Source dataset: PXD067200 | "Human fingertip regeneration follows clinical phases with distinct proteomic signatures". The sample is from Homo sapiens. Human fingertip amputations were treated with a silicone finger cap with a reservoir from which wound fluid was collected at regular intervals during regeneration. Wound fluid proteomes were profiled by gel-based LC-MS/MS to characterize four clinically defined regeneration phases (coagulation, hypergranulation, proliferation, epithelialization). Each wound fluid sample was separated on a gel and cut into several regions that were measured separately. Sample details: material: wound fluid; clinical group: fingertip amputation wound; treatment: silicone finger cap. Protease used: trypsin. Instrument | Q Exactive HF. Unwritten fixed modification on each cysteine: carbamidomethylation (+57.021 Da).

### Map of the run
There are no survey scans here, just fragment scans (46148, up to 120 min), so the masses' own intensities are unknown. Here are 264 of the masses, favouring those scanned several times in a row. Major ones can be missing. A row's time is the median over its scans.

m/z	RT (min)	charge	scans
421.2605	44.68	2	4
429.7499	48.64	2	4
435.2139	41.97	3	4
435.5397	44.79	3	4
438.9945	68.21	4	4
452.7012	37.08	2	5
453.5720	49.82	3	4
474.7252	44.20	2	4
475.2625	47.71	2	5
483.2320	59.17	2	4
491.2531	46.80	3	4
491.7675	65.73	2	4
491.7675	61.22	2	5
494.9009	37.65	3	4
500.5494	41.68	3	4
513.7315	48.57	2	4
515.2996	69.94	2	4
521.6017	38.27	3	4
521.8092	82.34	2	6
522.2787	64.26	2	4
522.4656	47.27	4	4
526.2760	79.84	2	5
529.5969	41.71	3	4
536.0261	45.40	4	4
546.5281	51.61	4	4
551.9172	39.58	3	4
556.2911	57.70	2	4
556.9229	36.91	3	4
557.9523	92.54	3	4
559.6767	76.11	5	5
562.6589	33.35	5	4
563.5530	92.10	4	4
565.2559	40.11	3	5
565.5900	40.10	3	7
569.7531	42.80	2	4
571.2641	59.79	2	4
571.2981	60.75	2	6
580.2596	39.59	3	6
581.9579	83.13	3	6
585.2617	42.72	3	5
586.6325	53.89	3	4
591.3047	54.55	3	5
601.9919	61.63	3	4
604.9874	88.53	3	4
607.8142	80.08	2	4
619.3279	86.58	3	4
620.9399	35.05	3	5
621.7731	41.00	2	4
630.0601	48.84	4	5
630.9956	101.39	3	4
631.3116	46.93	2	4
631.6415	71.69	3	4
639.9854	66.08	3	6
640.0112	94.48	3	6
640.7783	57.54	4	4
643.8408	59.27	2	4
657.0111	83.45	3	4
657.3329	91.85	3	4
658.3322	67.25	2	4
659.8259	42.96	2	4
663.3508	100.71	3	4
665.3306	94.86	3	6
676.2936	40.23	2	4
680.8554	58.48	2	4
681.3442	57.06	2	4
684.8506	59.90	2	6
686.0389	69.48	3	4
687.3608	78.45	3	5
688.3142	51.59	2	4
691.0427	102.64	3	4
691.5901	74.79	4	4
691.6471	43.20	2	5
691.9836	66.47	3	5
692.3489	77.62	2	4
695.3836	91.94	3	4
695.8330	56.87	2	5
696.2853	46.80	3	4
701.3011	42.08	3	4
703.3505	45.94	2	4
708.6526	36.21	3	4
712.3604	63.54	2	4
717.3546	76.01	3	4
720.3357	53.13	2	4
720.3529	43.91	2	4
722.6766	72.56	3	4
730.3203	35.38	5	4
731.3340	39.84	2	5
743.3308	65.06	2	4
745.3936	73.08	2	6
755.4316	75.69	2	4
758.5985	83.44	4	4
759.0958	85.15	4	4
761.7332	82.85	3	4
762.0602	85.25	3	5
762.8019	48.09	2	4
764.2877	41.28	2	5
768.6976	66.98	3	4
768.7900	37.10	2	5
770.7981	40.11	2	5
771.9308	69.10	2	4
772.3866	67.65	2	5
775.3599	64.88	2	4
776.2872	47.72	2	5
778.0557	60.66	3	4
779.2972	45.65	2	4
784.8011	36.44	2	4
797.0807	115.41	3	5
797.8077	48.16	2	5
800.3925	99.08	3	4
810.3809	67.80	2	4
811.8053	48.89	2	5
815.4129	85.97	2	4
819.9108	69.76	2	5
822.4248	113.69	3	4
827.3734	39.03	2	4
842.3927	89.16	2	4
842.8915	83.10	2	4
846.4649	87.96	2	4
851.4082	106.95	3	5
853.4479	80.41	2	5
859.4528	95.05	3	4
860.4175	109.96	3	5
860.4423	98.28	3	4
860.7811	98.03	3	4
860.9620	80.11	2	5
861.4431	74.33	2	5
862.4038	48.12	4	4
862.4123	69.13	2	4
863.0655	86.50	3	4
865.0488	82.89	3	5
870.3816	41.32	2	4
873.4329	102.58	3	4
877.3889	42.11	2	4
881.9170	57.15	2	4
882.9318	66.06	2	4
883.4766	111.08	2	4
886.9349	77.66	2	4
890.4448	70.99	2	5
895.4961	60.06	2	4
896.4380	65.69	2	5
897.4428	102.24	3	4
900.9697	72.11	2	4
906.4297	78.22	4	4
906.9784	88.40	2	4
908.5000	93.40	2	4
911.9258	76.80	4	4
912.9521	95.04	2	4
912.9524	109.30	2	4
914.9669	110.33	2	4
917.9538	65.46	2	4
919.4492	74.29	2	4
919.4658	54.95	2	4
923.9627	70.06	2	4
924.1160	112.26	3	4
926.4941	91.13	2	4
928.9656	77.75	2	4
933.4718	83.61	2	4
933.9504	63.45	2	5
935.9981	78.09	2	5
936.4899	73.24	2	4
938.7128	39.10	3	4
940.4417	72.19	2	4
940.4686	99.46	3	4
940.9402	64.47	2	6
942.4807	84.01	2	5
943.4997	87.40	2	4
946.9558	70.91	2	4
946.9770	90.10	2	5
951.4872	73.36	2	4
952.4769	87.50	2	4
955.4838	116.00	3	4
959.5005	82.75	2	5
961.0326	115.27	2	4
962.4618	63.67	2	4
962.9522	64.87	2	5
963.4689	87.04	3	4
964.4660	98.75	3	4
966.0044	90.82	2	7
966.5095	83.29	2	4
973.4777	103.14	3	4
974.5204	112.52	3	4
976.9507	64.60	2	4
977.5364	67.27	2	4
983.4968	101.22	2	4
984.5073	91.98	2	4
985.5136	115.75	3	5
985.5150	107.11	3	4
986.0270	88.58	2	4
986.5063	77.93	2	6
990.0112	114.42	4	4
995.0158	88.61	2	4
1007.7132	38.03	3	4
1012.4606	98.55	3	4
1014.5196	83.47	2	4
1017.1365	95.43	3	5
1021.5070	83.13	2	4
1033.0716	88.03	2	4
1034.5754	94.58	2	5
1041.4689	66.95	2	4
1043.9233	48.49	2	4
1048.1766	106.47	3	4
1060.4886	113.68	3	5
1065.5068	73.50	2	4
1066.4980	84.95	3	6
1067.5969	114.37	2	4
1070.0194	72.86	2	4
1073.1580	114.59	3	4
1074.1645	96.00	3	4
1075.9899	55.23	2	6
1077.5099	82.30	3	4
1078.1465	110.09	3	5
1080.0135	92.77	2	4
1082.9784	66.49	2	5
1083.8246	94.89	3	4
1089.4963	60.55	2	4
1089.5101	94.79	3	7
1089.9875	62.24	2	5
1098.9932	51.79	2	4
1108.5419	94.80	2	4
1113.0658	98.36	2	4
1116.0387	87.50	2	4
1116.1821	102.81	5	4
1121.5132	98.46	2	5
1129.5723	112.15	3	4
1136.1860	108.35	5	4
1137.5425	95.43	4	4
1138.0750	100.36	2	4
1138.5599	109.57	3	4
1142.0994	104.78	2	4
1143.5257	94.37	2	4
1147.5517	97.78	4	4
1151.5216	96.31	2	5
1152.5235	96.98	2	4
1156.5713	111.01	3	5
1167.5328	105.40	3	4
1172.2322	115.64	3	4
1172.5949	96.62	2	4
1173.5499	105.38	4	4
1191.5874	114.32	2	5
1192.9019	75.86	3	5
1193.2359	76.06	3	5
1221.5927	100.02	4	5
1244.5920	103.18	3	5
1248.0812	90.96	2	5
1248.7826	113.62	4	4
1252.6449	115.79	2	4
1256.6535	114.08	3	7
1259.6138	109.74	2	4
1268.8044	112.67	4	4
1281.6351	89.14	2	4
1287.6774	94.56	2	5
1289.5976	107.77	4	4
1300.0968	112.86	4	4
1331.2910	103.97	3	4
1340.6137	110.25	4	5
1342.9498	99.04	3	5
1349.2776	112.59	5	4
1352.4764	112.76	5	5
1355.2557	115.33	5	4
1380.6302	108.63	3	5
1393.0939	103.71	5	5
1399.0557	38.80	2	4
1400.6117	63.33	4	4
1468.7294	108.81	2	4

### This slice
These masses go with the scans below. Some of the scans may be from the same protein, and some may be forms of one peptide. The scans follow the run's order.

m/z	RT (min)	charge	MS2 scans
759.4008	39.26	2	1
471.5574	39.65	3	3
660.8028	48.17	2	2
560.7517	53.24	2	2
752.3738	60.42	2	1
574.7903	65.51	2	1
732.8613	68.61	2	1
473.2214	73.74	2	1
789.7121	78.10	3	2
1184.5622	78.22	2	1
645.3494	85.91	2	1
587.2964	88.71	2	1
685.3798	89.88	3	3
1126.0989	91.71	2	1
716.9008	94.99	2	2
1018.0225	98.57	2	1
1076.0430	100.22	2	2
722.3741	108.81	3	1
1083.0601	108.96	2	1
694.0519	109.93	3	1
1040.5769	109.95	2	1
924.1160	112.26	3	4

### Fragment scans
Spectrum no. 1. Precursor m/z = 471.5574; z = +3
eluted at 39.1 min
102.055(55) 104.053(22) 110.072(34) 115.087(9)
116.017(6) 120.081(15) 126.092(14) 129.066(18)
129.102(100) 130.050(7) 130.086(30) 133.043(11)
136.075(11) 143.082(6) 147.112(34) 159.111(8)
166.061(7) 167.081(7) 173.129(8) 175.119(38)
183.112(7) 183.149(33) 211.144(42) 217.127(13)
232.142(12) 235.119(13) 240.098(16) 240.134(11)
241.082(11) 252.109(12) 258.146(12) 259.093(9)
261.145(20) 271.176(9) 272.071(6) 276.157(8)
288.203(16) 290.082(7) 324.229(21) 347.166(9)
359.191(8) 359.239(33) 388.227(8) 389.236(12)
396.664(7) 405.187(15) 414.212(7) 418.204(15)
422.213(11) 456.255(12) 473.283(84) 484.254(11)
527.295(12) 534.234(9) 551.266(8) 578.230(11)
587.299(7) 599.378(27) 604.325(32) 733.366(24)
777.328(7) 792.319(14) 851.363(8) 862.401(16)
Ranking:
* (ac)-KNHEEEMNALR - 0.55
* K(ac)NHEEEMNALR - 0.20
* something unlisted - 0.25
The site of the modification is ambiguous.
Source protein: Keratin, type I cytoskeletal 14 (KRT14, P02533) (or a close relative), if the peptide is right
Matched peaks (first sequence): 102.055: Imm-E, 104.053: Imm-M, 110.072: Imm-H, 143.082: b2++, 175.119: y1, 271.176: y2-NH3, 288.203: y2, 359.239: y3, 396.664: b6-NH3++, 405.187: b3-NH3, 422.213: b3, 456.255: y4-NH3, 473.283: y4, 534.234: b4-NH3, 551.266: b4, 587.299: y5-NH3, 604.325: y5, 733.366: y6, 792.319: b6-NH3, 862.401: y7

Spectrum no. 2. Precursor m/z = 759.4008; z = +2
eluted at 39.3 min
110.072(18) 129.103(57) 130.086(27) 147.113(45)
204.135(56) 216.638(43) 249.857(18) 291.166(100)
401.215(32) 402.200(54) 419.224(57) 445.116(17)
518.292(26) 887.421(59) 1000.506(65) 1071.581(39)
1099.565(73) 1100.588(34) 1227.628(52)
Ranking:
* REVATNSELVQSGK - 0.90
Source protein: Keratin, type I cytoskeletal 14 (KRT14, P02533) (or a close relative)
Matched peaks: 129.103: y1-H2O, 130.086: y1-NH3, 147.113: y1, 204.135: y2, 291.166: y3, 401.215: y4-H2O, 402.200: y4-NH3, 419.224: y4, 518.292: y5, 887.421: b8, 1000.506: b9, 1071.581: a10, 1099.565: b10, 1227.628: b11

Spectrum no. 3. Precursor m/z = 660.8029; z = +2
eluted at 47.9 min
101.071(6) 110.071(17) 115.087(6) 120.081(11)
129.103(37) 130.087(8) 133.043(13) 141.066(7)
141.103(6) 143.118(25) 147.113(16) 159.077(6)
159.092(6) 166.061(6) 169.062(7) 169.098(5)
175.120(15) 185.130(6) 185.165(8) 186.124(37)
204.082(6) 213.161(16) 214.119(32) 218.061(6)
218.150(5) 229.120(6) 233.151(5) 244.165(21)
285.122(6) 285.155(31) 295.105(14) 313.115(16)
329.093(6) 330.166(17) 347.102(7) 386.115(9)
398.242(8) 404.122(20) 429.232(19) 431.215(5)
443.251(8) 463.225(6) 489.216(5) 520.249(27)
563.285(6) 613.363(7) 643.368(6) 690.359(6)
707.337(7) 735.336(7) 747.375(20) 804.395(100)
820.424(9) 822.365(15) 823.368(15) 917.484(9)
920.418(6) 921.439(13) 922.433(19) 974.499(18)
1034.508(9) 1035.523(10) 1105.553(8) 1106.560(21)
Ranking:
* (ac)-GSCGIGGGIGGGSSR - 0.85
* something unlisted - 0.15
Source protein: Keratin, type I cytoskeletal 14 (KRT14, P02533) (or a close relative)
Matched peaks: 133.043: Imm-C(cam), 159.077: a2, 169.062: b2-H2O, 175.120: y1, 285.155: int GIGG, 329.093: b3-H2O, 347.102: b3, 386.115: b4-H2O, 404.122: b4, 463.225: y5, 520.249: y6, 690.359: y8, 747.375: y9, 804.395: y10, 917.484: y11, 974.499: y12

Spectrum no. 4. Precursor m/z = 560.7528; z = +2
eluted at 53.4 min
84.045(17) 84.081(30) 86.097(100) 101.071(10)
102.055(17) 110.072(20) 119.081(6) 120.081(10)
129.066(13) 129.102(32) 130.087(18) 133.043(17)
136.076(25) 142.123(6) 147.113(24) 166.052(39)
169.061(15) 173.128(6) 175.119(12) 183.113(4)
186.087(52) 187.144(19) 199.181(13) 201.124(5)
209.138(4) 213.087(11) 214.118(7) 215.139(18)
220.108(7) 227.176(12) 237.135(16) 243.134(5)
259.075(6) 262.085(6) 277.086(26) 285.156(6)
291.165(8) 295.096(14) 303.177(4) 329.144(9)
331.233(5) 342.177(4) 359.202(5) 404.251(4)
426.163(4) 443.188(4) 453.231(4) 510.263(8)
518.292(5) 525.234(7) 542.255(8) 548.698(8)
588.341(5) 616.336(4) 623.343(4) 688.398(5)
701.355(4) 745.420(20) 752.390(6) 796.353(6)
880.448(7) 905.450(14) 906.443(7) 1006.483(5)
Ranking:
* GQVGGDVNVEM(ox) - 0.99
Source protein: Keratin, type I cytoskeletal 14 (KRT14, P02533) (or a close relative)
Matched peaks: 84.045: Imm-E-H2O, 101.071: Imm-Q, 102.055: Imm-E, 166.052: y1, 169.061: b2-NH3, 186.087: b2, 277.086: y2-H2O, 285.156: b3, 295.096: y2, 342.177: b4

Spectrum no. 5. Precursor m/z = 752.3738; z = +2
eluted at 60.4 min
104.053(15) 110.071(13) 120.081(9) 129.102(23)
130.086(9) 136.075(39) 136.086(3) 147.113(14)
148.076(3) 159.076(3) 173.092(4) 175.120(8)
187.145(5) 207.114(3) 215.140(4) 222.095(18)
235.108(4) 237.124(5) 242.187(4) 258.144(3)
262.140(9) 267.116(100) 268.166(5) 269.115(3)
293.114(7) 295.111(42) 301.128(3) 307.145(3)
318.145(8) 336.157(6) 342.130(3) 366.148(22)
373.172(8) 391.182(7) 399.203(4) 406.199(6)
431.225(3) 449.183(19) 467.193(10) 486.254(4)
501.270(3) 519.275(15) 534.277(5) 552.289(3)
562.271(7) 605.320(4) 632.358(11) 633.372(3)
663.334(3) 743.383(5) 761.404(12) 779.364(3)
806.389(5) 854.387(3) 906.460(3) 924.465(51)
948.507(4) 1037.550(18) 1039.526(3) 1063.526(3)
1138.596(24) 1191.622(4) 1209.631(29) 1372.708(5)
Ranking:
* MYATIYELKEDK - 0.99
Source protein: Neutrophil gelatinase-associated lipocalin (LCN2, P80188)
Matched peaks: 104.053: Imm-M, 129.102: y1-H2O, 130.086: y1-NH3, 136.075: Imm-Y, 147.113: y1, 173.092: int AT, 187.145: int TI-CO, 207.114: int YA-CO, 215.140: int TI, 235.108: int YA, 242.187: int LK, 258.144: int KE, 262.140: y2, 267.116: a2, 293.114: int YE, 295.111: b2, 318.145: int YAT-H2O, 336.157: int YAT, 366.148: b3, 373.172: y3-H2O, 391.182: y3, 406.199: int IYE, 449.183: b4-H2O, 467.193: b4, 486.254: int LKED, 501.270: y4-H2O, 519.275: y4, 562.271: b5-H2O, 605.320: y10++, 632.358: y5, 761.404: y6, 906.460: y7-H2O, 924.465: y7, 1037.550: y8, 1138.596: y9, 1191.622: y10-H2O, 1209.631: y10, 1372.708: y11

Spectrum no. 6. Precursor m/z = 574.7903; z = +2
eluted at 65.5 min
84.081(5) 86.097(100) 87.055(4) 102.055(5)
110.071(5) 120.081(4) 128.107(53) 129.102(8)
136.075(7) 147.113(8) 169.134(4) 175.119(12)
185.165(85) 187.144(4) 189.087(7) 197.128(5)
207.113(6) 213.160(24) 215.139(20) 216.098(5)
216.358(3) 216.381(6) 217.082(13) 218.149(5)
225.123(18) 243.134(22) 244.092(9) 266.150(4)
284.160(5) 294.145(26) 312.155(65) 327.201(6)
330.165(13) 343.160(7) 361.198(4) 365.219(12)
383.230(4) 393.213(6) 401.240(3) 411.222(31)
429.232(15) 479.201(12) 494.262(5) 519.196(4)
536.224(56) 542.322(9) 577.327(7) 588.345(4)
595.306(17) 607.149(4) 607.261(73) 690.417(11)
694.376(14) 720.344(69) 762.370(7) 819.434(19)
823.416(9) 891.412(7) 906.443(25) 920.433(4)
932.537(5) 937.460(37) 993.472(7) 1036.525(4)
Ranking:
* (ac)-ISSVLAGGSCR - 0.90
Source protein: Keratin, type I cytoskeletal 14 (KRT14, P02533) (or a close relative)
Matched peaks: 86.097: Imm-L/I, 128.107: a1, 175.119: y1, 185.165: int VL-CO, 213.160: int VL, 215.139: a2, 225.123: b2-H2O, 243.134: b2, 312.155: b3-H2O, 330.165: b3, 401.240: a4, 411.222: b4-H2O, 429.232: b4, 479.201: y4, 519.196: y5-NH3, 536.224: y5, 542.322: b5, 607.261: y6, 720.344: y7, 906.443: y9, 993.472: y10

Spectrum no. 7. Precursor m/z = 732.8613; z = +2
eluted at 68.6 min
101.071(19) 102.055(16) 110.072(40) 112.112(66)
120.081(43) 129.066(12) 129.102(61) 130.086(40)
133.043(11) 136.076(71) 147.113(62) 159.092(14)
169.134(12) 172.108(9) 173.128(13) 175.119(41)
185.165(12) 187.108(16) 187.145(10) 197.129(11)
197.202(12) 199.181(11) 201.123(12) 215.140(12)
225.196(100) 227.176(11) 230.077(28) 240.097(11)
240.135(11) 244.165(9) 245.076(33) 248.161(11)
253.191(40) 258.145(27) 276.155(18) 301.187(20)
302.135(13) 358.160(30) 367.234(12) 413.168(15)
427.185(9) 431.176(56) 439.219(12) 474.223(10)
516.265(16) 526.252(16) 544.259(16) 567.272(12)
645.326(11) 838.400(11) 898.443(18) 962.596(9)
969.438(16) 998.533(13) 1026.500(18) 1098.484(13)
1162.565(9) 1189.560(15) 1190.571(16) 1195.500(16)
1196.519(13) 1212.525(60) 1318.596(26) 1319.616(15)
Ranking:
* (+26)-ILNEMRDQYEK - 0.80
* something unlisted - 0.20
Source protein: Keratin, type I cytoskeletal 14 (KRT14, P02533) (or a close relative), if the peptide is right
Matched peaks: 101.071: Imm-Q, 102.055: Imm-E, 112.112: a1, 129.102: y1-H2O, 130.086: y1-NH3, 136.076: Imm-Y, 147.113: y1, 225.196: a2, 253.191: b2, 258.145: y2-H2O, 276.155: y2, 367.234: b3, 439.219: y3, 567.272: y4, 838.400: y6, 898.443: b7, 969.438: y7, 1026.500: b8, 1098.484: y8, 1189.560: b9, 1190.571: b9 isotope, 1195.500: y9-NH3, 1212.525: y9, 1318.596: b10

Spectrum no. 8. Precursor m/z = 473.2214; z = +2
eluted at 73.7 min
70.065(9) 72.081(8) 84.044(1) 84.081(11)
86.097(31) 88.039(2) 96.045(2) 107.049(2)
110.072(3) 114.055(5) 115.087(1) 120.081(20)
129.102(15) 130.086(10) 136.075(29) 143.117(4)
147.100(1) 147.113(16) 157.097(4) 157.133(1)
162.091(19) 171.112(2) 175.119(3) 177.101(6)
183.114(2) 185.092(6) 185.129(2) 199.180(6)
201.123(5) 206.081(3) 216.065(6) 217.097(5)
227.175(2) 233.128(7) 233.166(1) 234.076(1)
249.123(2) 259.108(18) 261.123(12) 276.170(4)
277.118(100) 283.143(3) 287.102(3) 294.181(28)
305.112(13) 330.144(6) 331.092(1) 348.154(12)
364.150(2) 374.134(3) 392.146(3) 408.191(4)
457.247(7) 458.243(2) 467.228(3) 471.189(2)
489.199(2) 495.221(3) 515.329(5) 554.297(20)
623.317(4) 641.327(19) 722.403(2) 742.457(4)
Ranking:
* (+26)-DYSPYFK - 0.85
* something unlisted - 0.15
Source protein: Keratin, type I cytoskeletal 14 (KRT14, P02533) (or a close relative)
Matched peaks: 70.065: Imm-P, 84.081: Imm-K-NH3, 88.039: Imm-D, 114.055: a1, 120.081: Imm-F, 129.102: y1-H2O, 130.086: y1-NH3, 136.075: Imm-Y, 147.113: y1, 157.097: int SP-CO, 185.092: int SP, 233.128: int PY-CO, 261.123: int PY, 276.170: y2-H2O, 277.118: a2, 287.102: b2-H2O, 294.181: y2, 305.112: b2, 330.144: int YSP-H2O, 348.154: int YSP, 364.150: a3, 374.134: b3-H2O, 392.146: b3, 408.191: int PYF, 457.247: y3, 471.189: b4-H2O, 489.199: b4, 495.221: int SPYF, 554.297: y4, 623.317: y5-H2O, 641.327: y5

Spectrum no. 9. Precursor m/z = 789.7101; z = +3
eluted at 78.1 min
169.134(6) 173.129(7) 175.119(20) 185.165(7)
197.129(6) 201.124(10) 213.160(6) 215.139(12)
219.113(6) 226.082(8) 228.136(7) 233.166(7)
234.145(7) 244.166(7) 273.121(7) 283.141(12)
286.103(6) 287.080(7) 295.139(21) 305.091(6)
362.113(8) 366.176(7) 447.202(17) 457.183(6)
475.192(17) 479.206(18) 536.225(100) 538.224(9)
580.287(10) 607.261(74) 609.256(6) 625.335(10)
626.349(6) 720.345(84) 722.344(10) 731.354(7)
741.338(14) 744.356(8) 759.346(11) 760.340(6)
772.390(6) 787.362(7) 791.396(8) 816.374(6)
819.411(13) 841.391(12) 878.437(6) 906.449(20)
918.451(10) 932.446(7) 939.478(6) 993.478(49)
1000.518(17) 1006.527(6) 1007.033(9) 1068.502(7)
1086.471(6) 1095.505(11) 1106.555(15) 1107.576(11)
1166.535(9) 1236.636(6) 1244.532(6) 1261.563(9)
Relative to scan 6, the neutral mass is about 1218.54 Da heavier. The peaks in common include scan 6's y1, y4, y5, y6, y7, y9 and y10.
Ranking:
* GSCGIGGGIGGGSSR(cit)ISSVLAGGSCR - 0.90
Source protein: Keratin, type I cytoskeletal 14 (KRT14, P02533) (or a close relative)
Matched peaks: 173.129: int IS-CO, 175.119: y1, 185.165: int VL-CO, 201.124: int IS, 213.160: int VL, 228.136: int GIG, 273.121: int AGGS, 287.080: b3-H2O, 305.091: b3, 362.113: b4, 447.202: a5, 457.183: b5-H2O, 475.192: b5, 479.206: y4, 536.225: y5, 607.261: y6, 720.345: y7, 722.344: b17-H2O++, 731.354: b17++, 741.338: b9-H2O, 759.346: b9, 816.374: b10, 819.411: y8, 906.449: y9, 918.451: y20++, 993.478: y10, 1086.471: b14-H2O, 1106.555: y11, 1244.532: b15-NH3, 1261.563: b15

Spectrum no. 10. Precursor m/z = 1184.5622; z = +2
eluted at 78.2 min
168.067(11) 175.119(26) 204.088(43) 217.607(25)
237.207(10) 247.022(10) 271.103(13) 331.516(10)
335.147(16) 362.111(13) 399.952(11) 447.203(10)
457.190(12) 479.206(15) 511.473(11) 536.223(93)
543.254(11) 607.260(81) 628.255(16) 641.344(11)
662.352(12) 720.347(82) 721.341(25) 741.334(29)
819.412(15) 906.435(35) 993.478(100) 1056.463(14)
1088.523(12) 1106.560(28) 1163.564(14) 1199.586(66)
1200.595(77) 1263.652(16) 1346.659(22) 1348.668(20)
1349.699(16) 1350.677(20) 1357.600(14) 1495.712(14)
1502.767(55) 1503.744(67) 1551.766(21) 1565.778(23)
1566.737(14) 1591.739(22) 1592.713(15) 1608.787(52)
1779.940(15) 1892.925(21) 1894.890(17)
Ranking:
* GSCGIGGGIGGGSSRISSVLAGGSCR via the M+2 peak - 0.90
Source protein: Keratin, type I cytoskeletal 14 (KRT14, P02533) (or a close relative)
Matched peaks: 175.119: y1, 335.147: y2, 362.111: b4, 457.190: b5-H2O, 479.206: y4, 536.223: y5, 607.260: y6, 628.255: b8-H2O, 720.347: y7, 741.334: b9-H2O, 819.412: y8, 906.435: y9, 993.478: y10, 1106.560: y11, 1349.699: y13

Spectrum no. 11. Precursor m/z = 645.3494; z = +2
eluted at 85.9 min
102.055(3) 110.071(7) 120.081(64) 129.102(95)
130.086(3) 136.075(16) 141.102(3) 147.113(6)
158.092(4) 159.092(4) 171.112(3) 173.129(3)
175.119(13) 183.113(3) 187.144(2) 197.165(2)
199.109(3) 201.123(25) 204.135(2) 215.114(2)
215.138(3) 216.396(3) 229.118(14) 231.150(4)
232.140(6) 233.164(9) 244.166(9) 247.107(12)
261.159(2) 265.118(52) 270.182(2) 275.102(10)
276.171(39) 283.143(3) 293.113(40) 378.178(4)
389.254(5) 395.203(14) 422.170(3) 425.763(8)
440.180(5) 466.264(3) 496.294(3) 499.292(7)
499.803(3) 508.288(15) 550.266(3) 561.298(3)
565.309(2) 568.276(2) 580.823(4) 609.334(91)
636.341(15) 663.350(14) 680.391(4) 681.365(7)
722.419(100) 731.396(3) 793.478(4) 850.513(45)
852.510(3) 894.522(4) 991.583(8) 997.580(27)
Ranking:
* EYFKITLYGR - 0.99
Source protein: Neutrophil gelatinase-associated lipocalin (LCN2, P80188)
Matched peaks: 102.055: a1, 120.081: Imm-F, 136.075: Imm-Y, 158.092: y1-NH3, 175.119: y1, 187.144: int IT-CO, 215.114: y2-NH3, 215.138: int IT, 232.140: y2, 265.118: a2, 275.102: b2-H2O, 276.171: int FK, 293.113: b2, 378.178: y3-NH3, 389.254: int FKI, 395.203: y3, 422.170: b3-H2O, 425.763: y7++, 440.180: b3, 499.292: y8++, 508.288: y4, 550.266: b4-H2O, 568.276: b4, 580.823: y9++, 609.334: y5, 636.341: parent-H2O++, 663.350: b5-H2O, 681.365: b5, 722.419: y6, 850.513: y7, 997.580: y8

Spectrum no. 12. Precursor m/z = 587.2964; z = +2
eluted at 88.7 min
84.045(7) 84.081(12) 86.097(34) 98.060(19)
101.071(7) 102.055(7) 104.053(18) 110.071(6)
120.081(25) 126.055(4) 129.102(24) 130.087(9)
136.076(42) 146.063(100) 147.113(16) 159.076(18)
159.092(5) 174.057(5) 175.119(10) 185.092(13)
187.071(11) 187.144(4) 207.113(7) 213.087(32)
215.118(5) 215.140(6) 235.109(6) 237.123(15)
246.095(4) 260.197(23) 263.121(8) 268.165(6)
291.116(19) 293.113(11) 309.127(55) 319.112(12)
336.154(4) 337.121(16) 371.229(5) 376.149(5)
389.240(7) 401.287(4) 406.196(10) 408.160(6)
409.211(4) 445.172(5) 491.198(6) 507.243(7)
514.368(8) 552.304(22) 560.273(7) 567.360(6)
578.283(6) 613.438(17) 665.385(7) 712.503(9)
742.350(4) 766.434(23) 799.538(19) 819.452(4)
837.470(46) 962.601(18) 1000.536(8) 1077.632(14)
Ranking:
* (ac)-MYATIYELK - 0.75
* something unlisted - 0.25
Source protein: Neutrophil gelatinase-associated lipocalin (LCN2, P80188), if the peptide is right
Matched peaks: 84.045: Imm-E-H2O, 84.081: Imm-K-NH3, 86.097: Imm-L/I, 102.055: Imm-E, 104.053: Imm-M, 129.102: y1-H2O, 130.087: y1-NH3, 136.076: Imm-Y, 146.063: a1, 147.113: y1, 174.057: b1, 187.144: int TI-CO, 207.113: int YA-CO, 215.140: int TI, 235.109: int YA, 260.197: y2, 293.113: int YE, 309.127: a2, 319.112: b2-H2O, 336.154: int YAT, 337.121: b2, 371.229: y3-H2O, 389.240: y3, 406.196: int IYE, 408.160: b3, 491.198: b4-H2O, 507.243: int TIYE, 552.304: y4, 665.385: y5, 766.434: y6, 837.470: y7, 1000.536: y8

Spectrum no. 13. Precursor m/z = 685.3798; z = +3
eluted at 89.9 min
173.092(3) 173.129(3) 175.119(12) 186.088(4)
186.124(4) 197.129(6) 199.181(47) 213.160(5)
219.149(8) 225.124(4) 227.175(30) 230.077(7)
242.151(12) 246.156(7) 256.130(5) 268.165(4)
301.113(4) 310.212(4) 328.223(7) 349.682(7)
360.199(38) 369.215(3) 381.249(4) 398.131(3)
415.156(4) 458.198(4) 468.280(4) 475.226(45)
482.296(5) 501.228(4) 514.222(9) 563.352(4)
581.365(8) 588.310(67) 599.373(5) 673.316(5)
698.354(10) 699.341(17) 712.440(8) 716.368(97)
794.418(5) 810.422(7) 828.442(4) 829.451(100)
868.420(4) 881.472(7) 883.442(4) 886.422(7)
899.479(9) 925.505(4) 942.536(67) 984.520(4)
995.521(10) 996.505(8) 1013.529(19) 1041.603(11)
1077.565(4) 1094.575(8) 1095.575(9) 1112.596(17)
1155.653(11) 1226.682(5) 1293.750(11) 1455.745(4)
Ranking:
* ILTATVDNANVLLQIDNAR - 0.99
Source protein: Keratin, type I cytoskeletal 14 (KRT14, P02533) (or a close relative)
Matched peaks: 173.092: int TA, 175.119: y1, 186.088: int NA, 199.181: a2, 213.160: int VL, 227.175: b2, 230.077: int DN, 242.151: int LQ, 246.156: y2, 301.113: int DNA, 310.212: b3-H2O, 328.223: b3, 349.682: y6-H2O++, 360.199: y3, 381.249: b4-H2O, 415.156: int DNAN, 458.198: y4-NH3, 475.226: y4, 482.296: b5-H2O, 581.365: b6-H2O, 588.310: y5, 599.373: b6, 698.354: y6-H2O, 699.341: y6-NH3, 716.368: y6, 828.442: b8, 829.451: y7, 881.472: b9-H2O, 899.479: b9, 925.505: y8-NH3, 942.536: y8, 995.521: b10-H2O, 996.505: b10-NH3, 1013.529: b10, 1041.603: y9, 1094.575: b11-H2O, 1095.575: b11-NH3, 1112.596: b11, 1155.653: y10, 1226.682: y11, 1455.745: y13

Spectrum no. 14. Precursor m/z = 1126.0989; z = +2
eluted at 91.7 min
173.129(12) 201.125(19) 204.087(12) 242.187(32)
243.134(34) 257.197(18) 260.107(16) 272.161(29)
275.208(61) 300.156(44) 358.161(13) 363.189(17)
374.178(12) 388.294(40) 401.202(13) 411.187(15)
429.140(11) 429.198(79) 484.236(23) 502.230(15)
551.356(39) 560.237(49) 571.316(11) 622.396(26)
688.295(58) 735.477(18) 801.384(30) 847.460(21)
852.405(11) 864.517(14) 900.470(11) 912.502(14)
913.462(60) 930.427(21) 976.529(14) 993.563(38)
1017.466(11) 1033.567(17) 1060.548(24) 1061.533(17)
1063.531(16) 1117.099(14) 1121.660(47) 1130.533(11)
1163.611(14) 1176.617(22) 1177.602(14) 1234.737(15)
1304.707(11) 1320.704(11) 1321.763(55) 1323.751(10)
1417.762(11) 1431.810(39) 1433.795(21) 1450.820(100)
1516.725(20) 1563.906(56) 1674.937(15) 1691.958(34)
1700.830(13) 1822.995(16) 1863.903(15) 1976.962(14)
Ranking:
* ADLEMQIESLKEELAYLKK - 0.99
Source protein: Keratin, type I cytoskeletal 14 (KRT14, P02533) (or a close relative)
Matched peaks: 173.129: int SL-CO, 201.125: int SL, 242.187: int LK, 243.134: int LE, 257.197: y2-H2O, 260.107: int MQ, 272.161: a3, 275.208: y2, 300.156: b3, 358.161: int DLE, 374.178: int LEM, 388.294: y3, 401.202: a4, 411.187: b4-H2O, 429.198: b4, 502.230: int LEMQ, 551.356: y4, 560.237: b5, 622.396: y5, 688.295: b6, 735.477: y6, 801.384: b7, 864.517: y7, 930.427: b8, 976.529: y16++, 993.563: y8, 1017.466: b9, 1117.099: parent-H2O++, 1121.660: y9, 1130.533: b10, 1234.737: y10, 1321.763: y11, 1433.795: y12-NH3, 1450.820: y12, 1516.725: b13, 1563.906: y13, 1674.937: y14-NH3, 1691.958: y14, 1700.830: b15, 1822.995: y15, 1863.903: b16, 1976.962: b17

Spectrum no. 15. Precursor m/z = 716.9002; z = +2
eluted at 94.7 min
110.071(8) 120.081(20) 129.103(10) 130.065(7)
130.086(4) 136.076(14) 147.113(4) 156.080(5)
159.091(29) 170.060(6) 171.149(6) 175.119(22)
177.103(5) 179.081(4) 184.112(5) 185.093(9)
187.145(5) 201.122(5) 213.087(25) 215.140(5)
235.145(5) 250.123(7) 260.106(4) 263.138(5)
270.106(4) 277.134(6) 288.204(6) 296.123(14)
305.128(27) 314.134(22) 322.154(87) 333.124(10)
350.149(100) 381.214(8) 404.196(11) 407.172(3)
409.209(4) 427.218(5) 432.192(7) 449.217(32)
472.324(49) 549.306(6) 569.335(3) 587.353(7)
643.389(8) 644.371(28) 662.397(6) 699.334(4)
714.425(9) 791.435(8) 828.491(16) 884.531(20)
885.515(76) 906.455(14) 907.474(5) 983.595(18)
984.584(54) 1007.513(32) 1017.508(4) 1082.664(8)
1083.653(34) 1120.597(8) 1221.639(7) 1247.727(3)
Ranking:
* WYVVGLAGN(deam)AILR - 0.98
Source protein: Neutrophil gelatinase-associated lipocalin (LCN2, P80188)
Matched peaks: 136.076: Imm-Y, 159.091: Imm-W, 175.119: y1, 235.145: int YV-CO, 263.138: int YV, 288.204: y2, 322.154: a2, 350.149: b2, 449.217: b3, 472.324: y4, 587.353: y5, 644.371: y6, 828.491: y8, 885.515: y9, 984.584: y10, 1083.653: y11

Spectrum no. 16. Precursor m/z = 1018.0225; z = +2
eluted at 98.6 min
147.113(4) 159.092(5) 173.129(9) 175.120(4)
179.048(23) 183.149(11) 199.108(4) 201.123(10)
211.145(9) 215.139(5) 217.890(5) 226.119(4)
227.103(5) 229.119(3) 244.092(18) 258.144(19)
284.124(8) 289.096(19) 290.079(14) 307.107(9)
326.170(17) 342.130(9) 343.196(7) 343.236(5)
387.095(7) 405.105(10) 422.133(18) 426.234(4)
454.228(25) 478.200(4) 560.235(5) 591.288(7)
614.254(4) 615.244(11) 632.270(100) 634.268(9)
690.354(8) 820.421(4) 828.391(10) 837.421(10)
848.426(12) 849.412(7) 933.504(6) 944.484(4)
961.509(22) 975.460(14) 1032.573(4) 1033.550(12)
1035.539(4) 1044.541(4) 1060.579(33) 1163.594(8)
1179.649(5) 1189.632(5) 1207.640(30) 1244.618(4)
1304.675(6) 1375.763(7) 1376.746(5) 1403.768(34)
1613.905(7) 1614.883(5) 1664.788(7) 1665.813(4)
Ranking:
* SLGLPENHIVFPVPIDQC - 0.99
Source protein: Neutrophil gelatinase-associated lipocalin (LCN2, P80188)
Matched peaks: 173.129: a2, 179.048: y1, 183.149: int LP-CO, 199.108: int PE-CO, 201.123: b2, 211.145: int LP, 227.103: int PE, 229.119: int ID, 244.092: int EN, 258.144: b3, 289.096: y2-H2O, 290.079: y2-NH3, 307.107: y2, 326.170: int PID, 405.105: y3-NH3, 422.133: y3, 454.228: int LPEN, 478.200: int PENH, 591.288: int PENHI, 614.254: y5-H2O, 615.244: y5-NH3, 632.270: y5, 690.354: int PENHIV, 828.391: y7, 848.426: b8, 944.484: b9-NH3, 961.509: b9, 975.460: y8, 1060.579: b10, 1179.649: a11, 1189.632: b11-H2O, 1207.640: b11, 1375.763: a13, 1403.768: b13, 1613.905: b15

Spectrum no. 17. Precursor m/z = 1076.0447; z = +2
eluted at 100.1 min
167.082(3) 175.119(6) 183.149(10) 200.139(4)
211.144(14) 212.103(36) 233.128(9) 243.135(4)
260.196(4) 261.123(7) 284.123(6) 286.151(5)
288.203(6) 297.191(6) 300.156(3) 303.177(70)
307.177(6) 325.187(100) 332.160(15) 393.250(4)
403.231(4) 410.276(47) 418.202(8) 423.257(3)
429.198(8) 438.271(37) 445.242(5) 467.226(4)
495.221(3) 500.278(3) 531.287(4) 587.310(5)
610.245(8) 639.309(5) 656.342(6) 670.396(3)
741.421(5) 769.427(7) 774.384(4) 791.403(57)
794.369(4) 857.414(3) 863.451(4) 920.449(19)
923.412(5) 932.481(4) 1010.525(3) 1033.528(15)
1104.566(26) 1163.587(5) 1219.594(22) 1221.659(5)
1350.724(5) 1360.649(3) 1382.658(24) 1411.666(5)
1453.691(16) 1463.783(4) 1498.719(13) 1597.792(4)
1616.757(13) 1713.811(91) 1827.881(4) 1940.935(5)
Ranking:
* ADLEMQIESLKEELAYLK(fo) - 0.30
* something unlisted - 0.70
Source protein: Keratin, type I cytoskeletal 14 (KRT14, P02533) (or a close relative), if the peptide is right
Matched peaks: 300.156: b3, 429.198: b4, 1221.659: y10, 1350.724: y11, 1463.783: y12, 1498.719: b13-H2O

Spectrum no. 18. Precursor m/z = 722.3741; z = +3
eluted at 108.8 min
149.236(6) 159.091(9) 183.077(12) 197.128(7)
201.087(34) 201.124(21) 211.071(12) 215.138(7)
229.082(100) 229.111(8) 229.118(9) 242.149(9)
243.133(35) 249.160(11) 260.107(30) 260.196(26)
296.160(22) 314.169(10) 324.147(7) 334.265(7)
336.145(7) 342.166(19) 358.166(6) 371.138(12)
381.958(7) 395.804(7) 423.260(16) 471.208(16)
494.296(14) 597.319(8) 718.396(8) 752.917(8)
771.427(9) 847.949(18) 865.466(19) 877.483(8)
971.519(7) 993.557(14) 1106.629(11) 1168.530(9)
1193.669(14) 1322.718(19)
Ranking:
* (ac)-ADLEMQIESLKEELAYLK - 0.85
* something unlisted - 0.15
Source protein: Keratin, type I cytoskeletal 14 (KRT14, P02533) (or a close relative)
Matched peaks: 201.087: a2, 201.124: int SL, 211.071: b2-H2O, 215.138: int LE-CO, 229.082: b2, 229.118: int DL, 242.149: int QI, 243.133: int LE, 260.107: int MQ, 260.196: y2, 314.169: a3, 342.166: b3, 423.260: y3, 471.208: b4, 494.296: y4, 718.396: y12++, 847.949: y14++, 865.466: y7, 993.557: y8, 1106.629: y9, 1193.669: y10, 1322.718: y11

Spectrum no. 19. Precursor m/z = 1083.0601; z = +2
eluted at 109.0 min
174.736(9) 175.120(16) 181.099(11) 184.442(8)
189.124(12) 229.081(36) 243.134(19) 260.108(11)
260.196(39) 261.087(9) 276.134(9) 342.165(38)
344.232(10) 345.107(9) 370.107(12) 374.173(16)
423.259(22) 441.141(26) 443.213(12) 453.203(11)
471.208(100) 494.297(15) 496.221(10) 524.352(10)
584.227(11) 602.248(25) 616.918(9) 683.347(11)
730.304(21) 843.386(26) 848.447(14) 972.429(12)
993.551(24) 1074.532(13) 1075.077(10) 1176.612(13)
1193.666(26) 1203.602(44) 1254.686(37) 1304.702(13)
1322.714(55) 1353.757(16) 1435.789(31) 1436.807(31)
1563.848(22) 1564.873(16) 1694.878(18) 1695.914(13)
The same neutral mass as scan 18, at another charge and at about the same time. The peaks in common include that scan's b3, b4, y2, y3, y4, y8, y10 and y11.
Ranking:
* (ac)-ADLEMQIESLKEELAYLK - 0.90
Source protein: Keratin, type I cytoskeletal 14 (KRT14, P02533) (or a close relative)
Matched peaks: 229.081: b2, 243.134: int LE, 260.108: int MQ, 260.196: y2, 261.087: int EM, 342.165: b3, 374.173: int LEM, 423.259: y3, 443.213: a4, 453.203: b4-H2O, 471.208: b4, 494.297: y4, 584.227: b5-H2O, 602.248: b5, 730.304: b6, 843.386: b7, 848.447: y7-NH3, 972.429: b8, 993.551: y8, 1074.532: parent-NH3++, 1193.666: y10, 1304.702: y11-H2O, 1322.714: y11, 1435.789: y12, 1563.848: y13, 1694.878: y14

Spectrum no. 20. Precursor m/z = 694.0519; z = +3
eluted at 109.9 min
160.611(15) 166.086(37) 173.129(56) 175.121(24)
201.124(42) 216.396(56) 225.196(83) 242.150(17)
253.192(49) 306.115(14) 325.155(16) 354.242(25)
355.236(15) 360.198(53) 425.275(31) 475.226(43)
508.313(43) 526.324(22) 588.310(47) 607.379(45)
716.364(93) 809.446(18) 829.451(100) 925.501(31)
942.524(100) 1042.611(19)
Relative to scan 13, this peptide measures about 26.02 Da heavier. The peaks in common include scan 13's y1, y3, y4, y5, y6, y7 and y8. Shifted by that mass: that scan's b2 to 253.192, b3 to 354.242, b9 to 925.501.
Ranking:
* (+26)-ILTATVDNANVLLQIDNAR - 0.85
* something unlisted - 0.15
Source protein: Keratin, type I cytoskeletal 14 (KRT14, P02533) (or a close relative)
Matched peaks: 173.129: int TV-CO, 175.121: y1, 201.124: int TV, 225.196: a2, 242.150: int LQ, 253.192: b2, 354.242: b3, 355.236: int LLQ, 360.198: y3, 425.275: b4, 475.226: y4, 508.313: b5-H2O, 526.324: b5, 588.310: y5, 607.379: b6-H2O, 716.364: y6, 829.451: y7, 925.501: b9, 942.524: y8

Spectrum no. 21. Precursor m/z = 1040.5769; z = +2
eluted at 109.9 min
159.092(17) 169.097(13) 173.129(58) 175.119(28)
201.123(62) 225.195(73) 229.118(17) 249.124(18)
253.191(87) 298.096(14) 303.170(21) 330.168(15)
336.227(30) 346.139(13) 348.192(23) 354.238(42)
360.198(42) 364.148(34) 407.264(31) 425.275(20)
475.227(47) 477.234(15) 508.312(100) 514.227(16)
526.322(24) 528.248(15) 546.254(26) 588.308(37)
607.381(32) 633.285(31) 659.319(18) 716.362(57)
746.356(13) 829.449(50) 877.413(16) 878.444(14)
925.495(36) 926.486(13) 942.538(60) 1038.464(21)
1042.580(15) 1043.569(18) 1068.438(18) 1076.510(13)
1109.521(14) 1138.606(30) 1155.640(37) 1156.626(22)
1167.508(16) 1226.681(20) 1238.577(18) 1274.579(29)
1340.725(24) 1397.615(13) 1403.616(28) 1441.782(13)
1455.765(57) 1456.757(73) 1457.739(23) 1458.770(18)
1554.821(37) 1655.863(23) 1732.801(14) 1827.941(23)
The same neutral mass as scan 20, in a different charge state and at about the same time. Recurring here: that scan's b9, y1, y3, y4, y5, y6, y7 and y8.
Ranking:
* (+26)-ILTATVDNANVLLQIDNAR - 0.75
* something unlisted - 0.25
Source protein: Keratin, type I cytoskeletal 14 (KRT14, P02533) (or a close relative), if the peptide is right
Matched peaks: 173.129: int TV-CO, 175.119: y1, 201.123: int TV, 225.195: a2, 229.118: int ID, 253.191: b2, 336.227: b3-H2O, 354.238: b3, 360.198: y3, 407.264: b4-H2O, 425.275: b4, 475.227: y4, 508.312: b5-H2O, 526.322: b5, 588.308: y5, 607.381: b6-H2O, 716.362: y6, 829.449: y7, 925.495: b9, 942.538: y8, 1138.606: b11, 1155.640: y10, 1226.681: y11, 1340.725: y12, 1455.765: y13, 1456.757: y13 isotope, 1554.821: y14, 1655.863: y15, 1827.941: y17

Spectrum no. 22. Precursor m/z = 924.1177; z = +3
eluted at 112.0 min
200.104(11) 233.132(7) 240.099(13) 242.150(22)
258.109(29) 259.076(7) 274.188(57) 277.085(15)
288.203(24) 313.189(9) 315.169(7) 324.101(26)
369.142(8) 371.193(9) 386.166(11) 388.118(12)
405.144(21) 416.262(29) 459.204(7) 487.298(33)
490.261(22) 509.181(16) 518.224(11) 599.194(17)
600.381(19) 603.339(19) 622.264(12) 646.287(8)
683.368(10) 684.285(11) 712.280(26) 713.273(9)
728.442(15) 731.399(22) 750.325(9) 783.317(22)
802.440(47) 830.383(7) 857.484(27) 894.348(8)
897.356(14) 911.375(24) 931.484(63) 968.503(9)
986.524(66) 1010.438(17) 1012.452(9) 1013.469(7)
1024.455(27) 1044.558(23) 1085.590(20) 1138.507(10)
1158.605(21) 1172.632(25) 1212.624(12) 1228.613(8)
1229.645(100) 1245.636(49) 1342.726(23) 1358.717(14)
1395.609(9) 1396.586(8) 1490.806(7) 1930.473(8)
Ranking:
* YCM(ox)QLAQIQEM(ox)IGSVEEQLAQLR - 0.90
Source protein: Keratin, type I cytoskeletal 14 (KRT14, P02533) (or a close relative)
Matched peaks: 200.104: int AQ, 240.099: int QE-H2O, 242.150: int QL, 258.109: int QE, 259.076: int EM(ox)-H2O, 277.085: int EM(ox), 288.203: y2, 313.189: int QLA, 324.101: b2, 371.193: int IQE, 405.144: int QEM(ox), 416.262: y3, 487.298: y4, 518.224: int IQEM(ox), 599.194: b4, 600.381: y5, 684.285: a5, 712.280: b5, 728.442: y6, 783.317: b6, 857.484: y7, 894.348: b7-NH3, 911.375: b7, 986.524: y8, 1024.455: b8, 1085.590: y9, 1172.632: y10, 1212.624: y11-NH3, 1229.645: y11, 1342.726: y12

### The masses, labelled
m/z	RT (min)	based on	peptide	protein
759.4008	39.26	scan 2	REVATNSELVQSGK	KRT14 (or a close relative)
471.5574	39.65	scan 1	(ac)-KNHEEEMNALR (uncertain)	KRT14 (or a close relative), if the peptide is right
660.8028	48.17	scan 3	(ac)-GSCGIGGGIGGGSSR	KRT14 (or a close relative)
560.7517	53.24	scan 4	GQVGGDVNVEM(ox)	KRT14 (or a close relative)
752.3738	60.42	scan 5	MYATIYELKEDK	LCN2
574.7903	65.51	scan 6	(ac)-ISSVLAGGSCR	KRT14 (or a close relative)
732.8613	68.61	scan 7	(+26)-ILNEMRDQYEK (uncertain)	KRT14 (or a close relative), if the peptide is right
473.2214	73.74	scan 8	(+26)-DYSPYFK	KRT14 (or a close relative)
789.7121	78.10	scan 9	GSCGIGGGIGGGSSR(cit)ISSVLAGGSCR	KRT14 (or a close relative)
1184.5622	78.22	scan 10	GSCGIGGGIGGGSSRISSVLAGGSCR via the M+2 peak	KRT14 (or a close relative)
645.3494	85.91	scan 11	EYFKITLYGR	LCN2
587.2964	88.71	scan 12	(ac)-MYATIYELK (uncertain)	LCN2, if the peptide is right
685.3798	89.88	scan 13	ILTATVDNANVLLQIDNAR	KRT14 (or a close relative)
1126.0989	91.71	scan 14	ADLEMQIESLKEELAYLKK	KRT14 (or a close relative)
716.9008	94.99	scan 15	WYVVGLAGN(deam)AILR	LCN2
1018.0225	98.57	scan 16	SLGLPENHIVFPVPIDQC	LCN2
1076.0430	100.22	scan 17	ADLEMQIESLKEELAYLK(fo) (only a guess)	KRT14 (or a close relative), if the peptide is right
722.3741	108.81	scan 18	(ac)-ADLEMQIESLKEELAYLK	KRT14 (or a close relative)
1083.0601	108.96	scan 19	(ac)-ADLEMQIESLKEELAYLK	KRT14 (or a close relative)
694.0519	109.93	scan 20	(+26)-ILTATVDNANVLLQIDNAR	KRT14 (or a close relative)
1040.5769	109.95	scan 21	(+26)-ILTATVDNANVLLQIDNAR (uncertain)	KRT14 (or a close relative), if the peptide is right
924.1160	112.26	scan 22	YCM(ox)QLAQIQEM(ox)IGSVEEQLAQLR	KRT14 (or a close relative)

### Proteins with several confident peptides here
- Scans 2, 3, 4, 6, 8, 9, 10, 13, 14, 18, 19, 20 and 22: 10 peptides of Keratin, type I cytoskeletal 14 (KRT14, P02533). These scans cover residues 16-41, 161-167, 176-194, 233-251, 262-272, 315-328 and 366-388 of its 472 residues. 5 of the peptides could also come from a close relative. Scans 1, 7, 17 and 21 may belong here too.
- Scans 5, 11, 15 and 16: 4 peptides of Neutrophil gelatinase-associated lipocalin (LCN2, P80188). These scans cover residues 51-63, 71-82, 151-160 and 178-195 of its 198 residues. Scan 12 may belong here too.